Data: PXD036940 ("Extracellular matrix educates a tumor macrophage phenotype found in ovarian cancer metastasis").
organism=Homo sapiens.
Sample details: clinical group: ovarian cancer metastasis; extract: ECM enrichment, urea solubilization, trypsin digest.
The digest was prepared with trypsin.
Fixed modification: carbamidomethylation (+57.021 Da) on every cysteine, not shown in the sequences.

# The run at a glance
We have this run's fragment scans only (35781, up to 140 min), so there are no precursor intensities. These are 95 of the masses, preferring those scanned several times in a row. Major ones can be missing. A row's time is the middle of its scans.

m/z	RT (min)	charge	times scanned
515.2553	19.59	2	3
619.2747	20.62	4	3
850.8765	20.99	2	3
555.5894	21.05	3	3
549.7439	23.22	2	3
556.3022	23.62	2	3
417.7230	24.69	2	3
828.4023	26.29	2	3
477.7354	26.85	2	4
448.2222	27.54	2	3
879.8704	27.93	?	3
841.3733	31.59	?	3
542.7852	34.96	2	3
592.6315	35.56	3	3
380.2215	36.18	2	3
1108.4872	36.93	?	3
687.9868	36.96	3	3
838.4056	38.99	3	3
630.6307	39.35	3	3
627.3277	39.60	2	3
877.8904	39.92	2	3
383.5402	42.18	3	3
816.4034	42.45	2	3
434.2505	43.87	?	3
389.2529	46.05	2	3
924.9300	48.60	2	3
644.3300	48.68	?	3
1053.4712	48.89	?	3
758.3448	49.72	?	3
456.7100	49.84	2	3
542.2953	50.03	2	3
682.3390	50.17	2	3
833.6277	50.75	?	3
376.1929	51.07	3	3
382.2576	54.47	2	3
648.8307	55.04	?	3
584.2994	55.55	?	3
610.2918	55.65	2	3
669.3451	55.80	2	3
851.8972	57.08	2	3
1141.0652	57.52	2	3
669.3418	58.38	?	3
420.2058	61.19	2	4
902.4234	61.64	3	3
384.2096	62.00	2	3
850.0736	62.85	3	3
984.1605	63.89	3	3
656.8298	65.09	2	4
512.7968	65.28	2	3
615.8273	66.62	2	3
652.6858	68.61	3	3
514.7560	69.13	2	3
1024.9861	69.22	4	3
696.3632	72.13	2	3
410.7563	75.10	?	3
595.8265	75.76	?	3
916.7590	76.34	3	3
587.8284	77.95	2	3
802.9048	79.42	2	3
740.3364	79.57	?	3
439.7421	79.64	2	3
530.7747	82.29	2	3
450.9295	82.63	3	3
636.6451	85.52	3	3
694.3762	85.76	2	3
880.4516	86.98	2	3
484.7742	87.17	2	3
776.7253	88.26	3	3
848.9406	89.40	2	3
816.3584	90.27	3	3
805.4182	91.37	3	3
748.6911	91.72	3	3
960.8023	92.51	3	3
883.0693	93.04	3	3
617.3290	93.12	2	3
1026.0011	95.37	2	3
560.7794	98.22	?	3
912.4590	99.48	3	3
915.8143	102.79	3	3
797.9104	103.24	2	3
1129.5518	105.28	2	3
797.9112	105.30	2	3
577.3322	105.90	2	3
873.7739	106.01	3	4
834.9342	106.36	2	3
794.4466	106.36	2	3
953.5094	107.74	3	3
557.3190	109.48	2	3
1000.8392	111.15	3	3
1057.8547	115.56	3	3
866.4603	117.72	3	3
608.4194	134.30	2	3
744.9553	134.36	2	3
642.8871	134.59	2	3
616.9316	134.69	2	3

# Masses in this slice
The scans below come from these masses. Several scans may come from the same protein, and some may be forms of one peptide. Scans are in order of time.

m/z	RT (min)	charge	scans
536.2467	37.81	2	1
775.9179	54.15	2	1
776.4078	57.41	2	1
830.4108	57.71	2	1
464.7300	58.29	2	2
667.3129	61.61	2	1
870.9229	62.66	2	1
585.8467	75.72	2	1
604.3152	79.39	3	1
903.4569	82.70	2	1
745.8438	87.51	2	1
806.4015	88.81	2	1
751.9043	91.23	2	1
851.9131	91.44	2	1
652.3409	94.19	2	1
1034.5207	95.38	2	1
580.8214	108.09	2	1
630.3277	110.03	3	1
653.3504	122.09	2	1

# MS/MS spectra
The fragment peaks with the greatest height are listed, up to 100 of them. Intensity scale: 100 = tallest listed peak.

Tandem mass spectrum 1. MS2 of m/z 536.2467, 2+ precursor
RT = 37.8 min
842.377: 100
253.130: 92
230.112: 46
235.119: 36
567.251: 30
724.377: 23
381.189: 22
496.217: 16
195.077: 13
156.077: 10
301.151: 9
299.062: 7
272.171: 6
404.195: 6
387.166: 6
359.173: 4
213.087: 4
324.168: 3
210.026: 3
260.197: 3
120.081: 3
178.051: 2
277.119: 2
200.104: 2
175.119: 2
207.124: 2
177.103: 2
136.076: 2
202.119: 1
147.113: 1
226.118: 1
Proposed peptide: TQAGFADGAPH
Reliability: very strong, 99%
From: Laminin subunit alpha-5 (LAMA5, O15230)
Peaks accounted for: 156.077 [y1 +H], 253.130 [y2 +P], 324.168 [y3 +A], 381.189 [y4 +G], 496.217 [y5 +D], 567.251 [y6 +A], 842.377 [y9 +AGF], 230.112 [b2 +TQ], 301.151 [b3 +A], 235.119 [y2-H2O], 213.087 [b2-NH3], 202.119 [a2], 200.104 [int(QA)], 226.118 [int(GAP)], 404.195 [int(QAGF)], 120.081 [imm(F)]

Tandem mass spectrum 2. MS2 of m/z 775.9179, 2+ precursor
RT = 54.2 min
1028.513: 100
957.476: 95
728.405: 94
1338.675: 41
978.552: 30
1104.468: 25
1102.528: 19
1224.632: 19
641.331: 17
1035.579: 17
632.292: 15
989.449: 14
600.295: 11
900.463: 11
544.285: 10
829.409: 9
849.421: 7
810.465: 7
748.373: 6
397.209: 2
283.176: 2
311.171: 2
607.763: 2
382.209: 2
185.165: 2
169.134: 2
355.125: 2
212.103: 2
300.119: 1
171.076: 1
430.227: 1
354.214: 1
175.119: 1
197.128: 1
Proposed peptide: LVGGPVAGGDPNQTIR
Reliability: very strong, 99%
From: Laminin subunit alpha-5 (LAMA5, O15230)
Peaks accounted for: 175.119 [y1 +R], 728.405 [y6], 957.476 [y9 +GGD], 1028.513 [y10 +A], 1224.632 [y12 +PV], 641.331 [y13 2+ +G], 1338.675 [y14 +G], 185.165 [a2], 169.134 [int(PV-CO)], 197.128 [int(PV)], 212.103 [int(PN)], 311.171 [int(VGGP)], 382.209 [int(PVAGG)]

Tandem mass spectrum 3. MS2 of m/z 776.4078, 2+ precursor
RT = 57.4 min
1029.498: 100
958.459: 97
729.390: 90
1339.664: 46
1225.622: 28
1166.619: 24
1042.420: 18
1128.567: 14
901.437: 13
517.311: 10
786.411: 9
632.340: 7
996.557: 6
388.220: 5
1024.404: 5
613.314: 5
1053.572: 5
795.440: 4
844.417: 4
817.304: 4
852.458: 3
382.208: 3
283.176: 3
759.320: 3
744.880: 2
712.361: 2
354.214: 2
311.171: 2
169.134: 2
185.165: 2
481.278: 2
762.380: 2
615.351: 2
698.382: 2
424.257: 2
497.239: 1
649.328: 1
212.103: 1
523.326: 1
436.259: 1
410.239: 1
Relative to scan 2, this peptide measures about 0.98 Da heavier. Shifted by that mass: scan 2's y6 to 729.390, y9 to 958.459, y10 to 1029.498, y12 to 1225.622, y14 to 1339.664.
Proposed peptide: LVGGPVAGGDPN[+0.9840]QTIR
Reliability: strong, 95%
From: Laminin subunit alpha-5 (LAMA5, O15230)
Peaks accounted for: 517.311 [y4], 632.340 [y5 +N[+0.9840]], 729.390 [y6 +P], 844.417 [y7 +D], 901.437 [y8 +G], 958.459 [y9 +G], 1029.498 [y10 +A], 1128.567 [y11 +V], 1225.622 [y12 +P], 613.314 [y12 2+], 1339.664 [y14 +GG], 424.257 [b5], 523.326 [b6 +V], 712.361 [y6-NH3], 185.165 [a2], 212.103 [int(GGP)], 311.171 [int(VGGP)], 382.208 [int(PVAGG)], 497.239 [int(PVAGGD)]

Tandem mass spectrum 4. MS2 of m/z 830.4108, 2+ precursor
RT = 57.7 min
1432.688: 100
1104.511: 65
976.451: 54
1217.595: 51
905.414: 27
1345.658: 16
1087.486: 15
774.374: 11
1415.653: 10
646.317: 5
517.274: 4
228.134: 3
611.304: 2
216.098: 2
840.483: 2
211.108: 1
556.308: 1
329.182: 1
Proposed peptide: VQSQLQAMQENVER
Reliability: very strong, 99%
From: Laminin subunit alpha-5 (LAMA5, O15230)
Peaks accounted for: 517.274 [y4], 646.317 [y5 +E], 774.374 [y6 +Q], 905.414 [y7 +M], 976.451 [y8 +A], 1104.511 [y9 +Q], 1217.595 [y10 +L], 1345.658 [y11 +Q], 1432.688 [y12 +S], 228.134 [b2 +VQ], 556.308 [b5 +SQL], 1087.486 [y9-NH3], 1415.653 [y12-NH3], 211.108 [b2-NH3], 216.098 [int(QS)], 329.182 [int(SQL)]

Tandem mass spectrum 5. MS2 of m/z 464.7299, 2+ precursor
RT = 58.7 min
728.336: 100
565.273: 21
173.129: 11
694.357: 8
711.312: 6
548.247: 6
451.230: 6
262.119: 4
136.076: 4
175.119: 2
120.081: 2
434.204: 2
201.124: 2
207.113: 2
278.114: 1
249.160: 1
Proposed peptide: SLYNFER
Reliability: very strong, 99%
From: Laminin subunit alpha-5 (LAMA5, O15230)
Peaks accounted for: 175.119 [y1 +R], 451.230 [y3 +FE], 565.273 [y4 +N], 728.336 [y5 +Y], 201.124 [b2 +SL], 434.204 [y3-NH3], 548.247 [y4-NH3], 711.312 [y5-NH3], 173.129 [a2], 262.119 [int(NF)], 278.114 [int(YN)], 120.081 [imm(F)], 136.076 [imm(Y)]

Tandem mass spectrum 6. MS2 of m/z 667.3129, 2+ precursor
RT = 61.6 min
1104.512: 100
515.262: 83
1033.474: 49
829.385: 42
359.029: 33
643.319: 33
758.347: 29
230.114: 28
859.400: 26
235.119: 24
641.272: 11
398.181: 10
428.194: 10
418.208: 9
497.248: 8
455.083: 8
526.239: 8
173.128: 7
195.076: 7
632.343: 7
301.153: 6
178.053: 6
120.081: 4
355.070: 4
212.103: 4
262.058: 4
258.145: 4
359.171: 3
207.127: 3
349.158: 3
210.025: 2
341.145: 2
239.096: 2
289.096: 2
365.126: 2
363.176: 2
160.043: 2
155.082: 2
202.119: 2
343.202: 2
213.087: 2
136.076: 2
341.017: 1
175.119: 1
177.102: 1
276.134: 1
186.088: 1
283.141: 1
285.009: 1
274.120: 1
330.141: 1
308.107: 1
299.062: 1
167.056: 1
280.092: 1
Compared with scan 1, this peptide measures about 262.13 Da heavier. Recurring here: that scan's b2 and b3. Shifted by that mass: that scan's y1 to 418.208 (y3 here), y2 to 515.262 (y4 here), y4 to 643.319 (y6 here), y5 to 758.347 (y7 here), y6 to 829.385 (y8 here).
Proposed peptide: TQAGFADGAPHYV
Reliability: very strong, 99%
From: Laminin subunit alpha-5 (LAMA5, O15230)
Peaks accounted for: 418.208 [y3 +HYV], 515.262 [y4 +P], 643.319 [y6 +GA], 758.347 [y7 +D], 829.385 [y8 +A], 1033.474 [y10 +GF], 1104.512 [y11 +A], 230.114 [b2 +TQ], 301.153 [b3 +A], 497.248 [y4-H2O], 212.103 [b2-H2O], 213.087 [b2-NH3], 283.141 [b3-H2O], 341.145 [b4-NH3], 202.119 [a2], 235.119 [int(PH)], 276.134 [int(AGF)], 363.176 [int(GAPH)], 398.181 [int(PHY)], 120.081 [imm(F)], 136.076 [imm(Y)]

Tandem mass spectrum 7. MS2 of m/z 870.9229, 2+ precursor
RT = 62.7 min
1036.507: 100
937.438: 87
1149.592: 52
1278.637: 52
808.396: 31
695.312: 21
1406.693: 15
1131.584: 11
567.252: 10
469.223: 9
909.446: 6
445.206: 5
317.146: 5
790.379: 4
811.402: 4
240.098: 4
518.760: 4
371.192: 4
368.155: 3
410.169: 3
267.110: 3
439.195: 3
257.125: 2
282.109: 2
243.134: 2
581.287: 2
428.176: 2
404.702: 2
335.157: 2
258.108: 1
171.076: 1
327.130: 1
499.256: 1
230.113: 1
Proposed peptide: HETAQQLEVLEQQST
Reliability: very strong, 99%
From: Laminin subunit alpha-5 (LAMA5, O15230)
Peaks accounted for: 335.157 [y3 +QST], 267.110 [b2 +HE], 368.155 [b3 +T], 439.195 [b4 +A], 567.252 [b5 +Q], 695.312 [b6 +Q], 808.396 [b7 +L], 404.702 [b7 2+], 937.438 [b8 +E], 469.223 [b8 2+], 1036.507 [b9 +V], 518.760 [b9 2+], 1149.592 [b10 +L], 1278.637 [b11 +E], 1406.693 [b12 +Q], 811.402 [b14 2+ +QS], 317.146 [y3-H2O], 445.206 [y4-H2O], 790.379 [b7-H2O], 1131.584 [b10-H2O], 909.446 [a8], 230.113 [int(EQ-CO)], 240.098 [int(EQ-H2O)], 243.134 [int(LE)], 257.125 [int(QQ)], 258.108 [int(EQ)], 371.192 [int(QLE)]

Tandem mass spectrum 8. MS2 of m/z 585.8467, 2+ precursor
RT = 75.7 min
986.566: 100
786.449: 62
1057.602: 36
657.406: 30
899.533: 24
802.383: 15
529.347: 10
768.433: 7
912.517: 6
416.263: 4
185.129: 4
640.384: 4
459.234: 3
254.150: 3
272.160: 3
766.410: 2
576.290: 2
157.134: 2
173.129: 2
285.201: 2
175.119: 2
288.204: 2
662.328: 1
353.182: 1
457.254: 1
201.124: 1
Proposed peptide: LASLEQLQIR
Reliability: very strong, 99%
From: Laminin subunit alpha-5 (LAMA5, O15230)
Peaks accounted for: 175.119 [y1 +R], 288.204 [y2 +I], 416.263 [y3 +Q], 529.347 [y4 +L], 657.406 [y5 +Q], 786.449 [y6 +E], 899.533 [y7 +L], 986.566 [y8 +S], 1057.602 [y9 +A], 185.129 [b2 +LA], 272.160 [b3 +S], 640.384 [y5-NH3], 768.433 [y6-H2O], 254.150 [b3-H2O], 157.134 [a2], 173.129 [int(SL-CO)], 201.124 [int(SL)]

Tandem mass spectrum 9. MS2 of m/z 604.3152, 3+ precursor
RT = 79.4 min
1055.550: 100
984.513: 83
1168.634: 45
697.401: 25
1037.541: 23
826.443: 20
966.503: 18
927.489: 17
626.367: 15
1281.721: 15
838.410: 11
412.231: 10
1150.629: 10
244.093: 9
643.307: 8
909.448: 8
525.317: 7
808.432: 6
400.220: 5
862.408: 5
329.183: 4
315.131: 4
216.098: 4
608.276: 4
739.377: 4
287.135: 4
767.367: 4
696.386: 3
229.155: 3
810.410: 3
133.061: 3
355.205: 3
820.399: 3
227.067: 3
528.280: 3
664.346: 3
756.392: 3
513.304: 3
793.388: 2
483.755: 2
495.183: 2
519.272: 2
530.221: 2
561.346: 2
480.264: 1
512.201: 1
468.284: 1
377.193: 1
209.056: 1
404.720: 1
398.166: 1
Proposed peptide: DQASQLLAGTEATLGHAK
Reliability: very strong, 99%
From: Laminin subunit alpha-5 (LAMA5, O15230)
Peaks accounted for: 412.231 [y4], 525.317 [y5 +L], 626.367 [y6 +T], 697.401 [y7 +A], 826.443 [y8 +E], 927.489 [y9 +T], 984.513 [y10 +G], 1055.550 [y11 +A], 528.280 [y11 2+], 1168.634 [y12 +L], 1281.721 [y13 +L], 244.093 [b2 +DQ], 315.131 [b3 +A], 530.221 [b5 +SQ], 643.307 [b6 +L], 756.392 [b7 +L], 808.432 [y8-H2O], 404.720 [y8-H2O 2+], 966.503 [y10-H2O], 483.755 [y10-H2O 2+], 1037.541 [y11-H2O], 519.272 [y11-H2O 2+], 1150.629 [y12-H2O], 696.386 [y14-H2O 2+], 227.067 [b2-NH3], 216.098 [a2], 287.135 [a3], 329.183 [int(SQL)], 400.220 [int(ASQL)]

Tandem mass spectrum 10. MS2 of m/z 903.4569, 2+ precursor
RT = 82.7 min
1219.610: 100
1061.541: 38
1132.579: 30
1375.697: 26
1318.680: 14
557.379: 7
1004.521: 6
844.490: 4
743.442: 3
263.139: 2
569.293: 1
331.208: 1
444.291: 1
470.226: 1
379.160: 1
Proposed peptide: LN[+0.9840]TTGVSAGCTADLLVGR
Reliability: strong, 90%
From: Laminin subunit alpha-5 (LAMA5, O15230)
Peaks accounted for: 331.208 [y3 +VGR], 444.291 [y4 +L], 557.379 [y5 +L], 743.442 [y7 +AD], 844.490 [y8 +T], 1004.521 [y9 +C], 1061.541 [y10 +G], 1132.579 [y11 +A], 1219.610 [y12 +S], 1318.680 [y13 +V], 1375.697 [y14 +G], 470.226 [b5-H2O], 569.293 [b6-H2O]

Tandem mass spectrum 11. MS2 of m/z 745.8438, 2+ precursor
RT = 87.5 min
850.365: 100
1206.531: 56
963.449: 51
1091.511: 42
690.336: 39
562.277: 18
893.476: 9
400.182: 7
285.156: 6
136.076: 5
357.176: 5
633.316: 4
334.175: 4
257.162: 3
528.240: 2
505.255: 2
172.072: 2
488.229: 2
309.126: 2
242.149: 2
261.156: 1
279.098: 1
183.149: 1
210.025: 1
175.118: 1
Proposed peptide: [+43.0058]-GALDQLCGAGGLCR
Reliability: moderate, 80%
Lower-ranked matches: none of these - very weak, 20%
From: Laminin subunit alpha-5 (LAMA5, O15230), if the peptide is right
Peaks accounted for: 175.118 [y1 +R], 505.255 [y4 +GLC], 562.277 [y5 +G], 633.316 [y6 +A], 690.336 [y7 +G], 850.365 [y8 +C], 963.449 [y9 +L], 1091.511 [y10 +Q], 1206.531 [y11 +D], 172.072 [b2 +[+43.0058]-GA], 285.156 [b3 +L], 400.182 [b4 +D], 528.240 [b5 +Q], 488.229 [y4-NH3], 257.162 [a3], 242.149 [int(QL)], 357.176 [int(LDQ)]

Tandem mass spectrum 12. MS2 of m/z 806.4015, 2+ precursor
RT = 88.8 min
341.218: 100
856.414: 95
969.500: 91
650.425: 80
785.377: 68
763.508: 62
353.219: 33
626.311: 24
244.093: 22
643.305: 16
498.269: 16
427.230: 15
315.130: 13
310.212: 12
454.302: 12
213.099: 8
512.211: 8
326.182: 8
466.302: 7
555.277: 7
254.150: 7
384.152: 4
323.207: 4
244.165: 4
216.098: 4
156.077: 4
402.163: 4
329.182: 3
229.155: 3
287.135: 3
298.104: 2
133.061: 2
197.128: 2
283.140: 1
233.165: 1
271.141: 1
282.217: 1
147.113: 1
Against scan 9, this peptide measures about 199.14 Da lighter. Recurring here: scan 9's b2, b3 and b6. Shifted by that mass: that scan's y4 to 213.099 (y2 here), y5 to 326.182 (y3 here), y6 to 427.230 (y4 here), y7 to 498.269 (y5 here), y10 to 785.377 (y8 here).
Proposed peptide: DQASQLLAGTEATLGH
Reliability: very strong, 99%
From: Laminin subunit alpha-5 (LAMA5, O15230)
Peaks accounted for: 156.077 [y1 +H], 213.099 [y2 +G], 326.182 [y3 +L], 427.230 [y4 +T], 498.269 [y5 +A], 785.377 [y8 +GTE], 856.414 [y9 +A], 969.500 [y10 +L], 244.093 [b2 +DQ], 315.130 [b3 +A], 402.163 [b4 +S], 643.305 [b6 +QL], 298.104 [b3-NH3], 384.152 [b4-H2O], 512.211 [b5-H2O], 216.098 [a2], 287.135 [a3], 329.182 [int(SQL)]

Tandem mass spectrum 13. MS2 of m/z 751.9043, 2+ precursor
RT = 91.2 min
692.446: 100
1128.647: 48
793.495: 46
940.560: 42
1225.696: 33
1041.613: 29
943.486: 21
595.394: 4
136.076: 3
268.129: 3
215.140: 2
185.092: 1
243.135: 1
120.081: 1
Proposed peptide: GGYPSTFTPPPLLR
Reliability: very strong, 99%
From: Laminin subunit alpha-5 (LAMA5, O15230)
Peaks accounted for: 595.394 [y5], 692.446 [y6 +P], 793.495 [y7 +T], 940.560 [y8 +F], 1041.613 [y9 +T], 1128.647 [y10 +S], 1225.696 [y11 +P], 185.092 [int(PS)], 120.081 [imm(F)], 136.076 [imm(Y)]

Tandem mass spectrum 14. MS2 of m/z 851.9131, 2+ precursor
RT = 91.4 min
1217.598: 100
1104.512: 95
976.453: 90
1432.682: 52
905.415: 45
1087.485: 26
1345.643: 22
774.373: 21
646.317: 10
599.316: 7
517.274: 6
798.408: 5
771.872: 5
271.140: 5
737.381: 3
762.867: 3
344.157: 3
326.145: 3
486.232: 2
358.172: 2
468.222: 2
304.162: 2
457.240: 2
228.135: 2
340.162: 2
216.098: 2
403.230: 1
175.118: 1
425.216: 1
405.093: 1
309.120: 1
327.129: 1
Compared with scan 4, the neutral mass is about 43.00 Da heavier. The peaks in common include scan 4's y5, y6, y7, y8, y9, y10, y11 and y12. Moved by the same mass: that scan's b2 to 271.140, b5 to 599.316.
Proposed peptide: [+43.0058]-VQSQLQAMQENVER
Reliability: strong, 85%
Lower-ranked matches: none of these - very weak, 15%
From: Laminin subunit alpha-5 (LAMA5, O15230)
Peaks accounted for: 175.118 [y1 +R], 304.162 [y2 +E], 403.230 [y3 +V], 517.274 [y4 +N], 646.317 [y5 +E], 774.373 [y6 +Q], 905.415 [y7 +M], 976.453 [y8 +A], 1104.512 [y9 +Q], 1217.598 [y10 +L], 1345.643 [y11 +Q], 1432.682 [y12 +S], 271.140 [b2 +[+43.0058]-VQ], 358.172 [b3 +S], 486.232 [b4 +Q], 599.316 [b5 +L], 798.408 [b7 +QA], 1087.485 [y9-NH3], 771.872 [y13-H2O 2+], 340.162 [b3-H2O], 468.222 [b4-H2O], 216.098 [int(QS)], 326.145 [int(QSQ-H2O)], 344.157 [int(QSQ)], 457.240 [int(QSQL)]

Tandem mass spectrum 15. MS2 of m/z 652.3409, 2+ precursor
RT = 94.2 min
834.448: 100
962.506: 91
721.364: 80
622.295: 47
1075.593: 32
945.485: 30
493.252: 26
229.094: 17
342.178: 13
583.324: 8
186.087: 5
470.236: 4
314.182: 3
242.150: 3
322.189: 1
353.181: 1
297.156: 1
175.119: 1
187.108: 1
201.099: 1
Proposed peptide: [+43.0058]-GQLQLVEGNFR
Reliability: strong, 85%
Lower-ranked matches: none of these - very weak, 15%
From: Laminin subunit alpha-5 (LAMA5, O15230)
Peaks accounted for: 175.119 [y1 +R], 322.189 [y2 +F], 493.252 [y4 +GN], 622.295 [y5 +E], 721.364 [y6 +V], 834.448 [y7 +L], 962.506 [y8 +Q], 1075.593 [y9 +L], 229.094 [b2 +[+43.0058]-GQ], 342.178 [b3 +L], 470.236 [b4 +Q], 583.324 [b5 +L], 945.485 [y8-NH3], 201.099 [a2], 314.182 [a3], 242.150 [int(QL)]

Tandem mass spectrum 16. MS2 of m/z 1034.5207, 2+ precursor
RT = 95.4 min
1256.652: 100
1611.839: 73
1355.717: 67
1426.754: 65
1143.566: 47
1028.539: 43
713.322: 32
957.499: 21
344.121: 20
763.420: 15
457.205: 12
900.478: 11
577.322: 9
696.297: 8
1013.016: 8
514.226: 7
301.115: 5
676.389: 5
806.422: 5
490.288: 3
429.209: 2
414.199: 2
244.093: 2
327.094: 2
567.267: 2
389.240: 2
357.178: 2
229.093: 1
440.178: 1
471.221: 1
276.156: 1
Proposed peptide: [+43.0058]-GQDLGQAVLDAGHSVSTLEK
Reliability: moderate, 70%
Lower-ranked matches: none of these - very weak, 30%
From: Laminin subunit alpha-5 (LAMA5, O15230), if the peptide is right
Peaks accounted for: 276.156 [y2 +EK], 389.240 [y3 +L], 490.288 [y4 +T], 577.322 [y5 +S], 676.389 [y6 +V], 763.420 [y7 +S], 900.478 [y8 +H], 957.499 [y9 +G], 1028.539 [y10 +A], 1143.566 [y11 +D], 1256.652 [y12 +L], 1355.717 [y13 +V], 1426.754 [y14 +A], 1611.839 [y16 +GQ], 806.422 [y16 2+], 229.093 [b2 +[+43.0058]-GQ], 344.121 [b3 +D], 457.205 [b4 +L], 514.226 [b5 +G], 713.322 [b7 +QA], 327.094 [b3-NH3], 440.178 [b4-NH3], 696.297 [b7-NH3], 429.209 [a4], 244.093 [int(QD)], 357.178 [int(QDL)], 414.199 [int(QDLG)]

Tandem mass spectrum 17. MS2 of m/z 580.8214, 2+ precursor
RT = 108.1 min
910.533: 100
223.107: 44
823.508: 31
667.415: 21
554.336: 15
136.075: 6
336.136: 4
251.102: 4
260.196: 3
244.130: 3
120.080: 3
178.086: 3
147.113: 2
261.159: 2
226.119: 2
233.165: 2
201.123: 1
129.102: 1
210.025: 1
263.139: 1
Proposed peptide: SYSGVLFFLK
Reliability: very strong, 99%
From: Laminin subunit alpha-5 (LAMA5, O15230)
Peaks accounted for: 147.113 [y1 +K], 260.196 [y2 +L], 554.336 [y4 +FF], 667.415 [y5 +L], 823.508 [y7 +GV], 910.533 [y8 +S], 251.102 [b2 +SY], 129.102 [y1-H2O], 223.107 [a2], 226.119 [int(SGV-H2O)], 233.165 [int(LF-CO)], 244.130 [int(SGV)], 261.159 [int(LF)], 120.080 [imm(F)], 136.075 [imm(Y)]

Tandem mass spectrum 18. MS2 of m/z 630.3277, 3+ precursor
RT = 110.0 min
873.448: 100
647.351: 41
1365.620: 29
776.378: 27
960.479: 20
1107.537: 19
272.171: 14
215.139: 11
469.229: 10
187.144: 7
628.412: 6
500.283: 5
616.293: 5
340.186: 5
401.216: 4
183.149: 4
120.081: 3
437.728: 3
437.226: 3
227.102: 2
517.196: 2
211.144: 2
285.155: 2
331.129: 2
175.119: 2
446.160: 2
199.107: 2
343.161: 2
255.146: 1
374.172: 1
Proposed peptide: TLVPIEEFSPEFVEPR
Reliability: very strong, 99%
From: Laminin subunit alpha-5 (LAMA5, O15230)
Peaks accounted for: 175.119 [y1 +R], 272.171 [y2 +P], 401.216 [y3 +E], 500.283 [y4 +V], 647.351 [y5 +F], 873.448 [y7 +PE], 437.226 [y7 2+], 960.479 [y8 +S], 1107.537 [y9 +F], 1365.620 [y11 +EE], 215.139 [b2 +TL], 255.146 [y2-NH3], 187.144 [a2], 183.149 [int(PI-CO)], 199.107 [int(PE-CO)], 211.144 [int(PI)], 227.102 [int(PE)], 340.186 [int(PIE)], 374.172 [int(PEF)], 469.229 [int(PIEE)], 616.293 [int(PIEEF)], 120.081 [imm(F)], 437.728 [y7 2+ 13C]

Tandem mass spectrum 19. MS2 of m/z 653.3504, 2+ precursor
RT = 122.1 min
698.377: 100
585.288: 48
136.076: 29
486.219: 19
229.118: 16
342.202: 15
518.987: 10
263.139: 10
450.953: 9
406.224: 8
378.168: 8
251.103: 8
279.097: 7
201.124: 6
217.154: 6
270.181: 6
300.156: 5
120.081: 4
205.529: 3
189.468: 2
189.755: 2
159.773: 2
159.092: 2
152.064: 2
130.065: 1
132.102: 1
Proposed peptide: VEAEGVLLDYVV
Reliability: very strong, 99%
From: Laminin subunit alpha-5 (LAMA5, O15230)
Peaks accounted for: 217.154 [y2 +VV], 229.118 [b2 +VE], 300.156 [b3 +A], 486.219 [b5 +EG], 585.288 [b6 +V], 698.377 [b7 +L], 201.124 [a2], 251.103 [int(DY-CO)], 263.139 [int(YV)], 270.181 [int(GVL)], 279.097 [int(DY)], 342.202 [int(LLD)], 378.168 [int(DYV)], 136.076 [imm(Y)]

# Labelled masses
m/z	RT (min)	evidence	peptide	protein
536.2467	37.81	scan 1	TQAGFADGAPH	LAMA5
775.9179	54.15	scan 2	LVGGPVAGGDPNQTIR	LAMA5
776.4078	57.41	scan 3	LVGGPVAGGDPN[+0.9840]QTIR	LAMA5
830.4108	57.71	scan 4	VQSQLQAMQENVER	LAMA5
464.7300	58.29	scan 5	SLYNFER	LAMA5
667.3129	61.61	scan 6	TQAGFADGAPHYV	LAMA5
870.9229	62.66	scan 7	HETAQQLEVLEQQST	LAMA5
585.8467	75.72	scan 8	LASLEQLQIR	LAMA5
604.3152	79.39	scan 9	DQASQLLAGTEATLGHAK	LAMA5
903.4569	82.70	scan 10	LN[+0.9840]TTGVSAGCTADLLVGR	LAMA5
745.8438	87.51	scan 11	[+43.0058]-GALDQLCGAGGLCR (uncertain)	LAMA5, if the peptide is right
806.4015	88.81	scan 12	DQASQLLAGTEATLGH	LAMA5
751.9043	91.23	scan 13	GGYPSTFTPPPLLR	LAMA5
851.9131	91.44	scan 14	[+43.0058]-VQSQLQAMQENVER	LAMA5
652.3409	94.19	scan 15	[+43.0058]-GQLQLVEGNFR	LAMA5
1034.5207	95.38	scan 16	[+43.0058]-GQDLGQAVLDAGHSVSTLEK (uncertain)	LAMA5, if the peptide is right
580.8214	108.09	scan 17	SYSGVLFFLK	LAMA5
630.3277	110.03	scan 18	TLVPIEEFSPEFVEPR	LAMA5
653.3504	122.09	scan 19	VEAEGVLLDYVV	LAMA5

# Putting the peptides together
- Scans 1, 2, 3, 4, 5, 6, 7, 8, 9, 10, 12, 13, 14, 15, 17, 18 and 19: 15 peptides of Laminin subunit alpha-5 (LAMA5, O15230). These scans cover residues 84-99, 1000-1011, 1188-1203, 1760-1770, 1787-1796, 2227-2241, 2259-2276, 2646-2659, 2879-2892, 2911-2917, 2974-2983, 3106-3123 and 3192-3204 of its 3695 residues. Scans 11 and 16 may belong here too.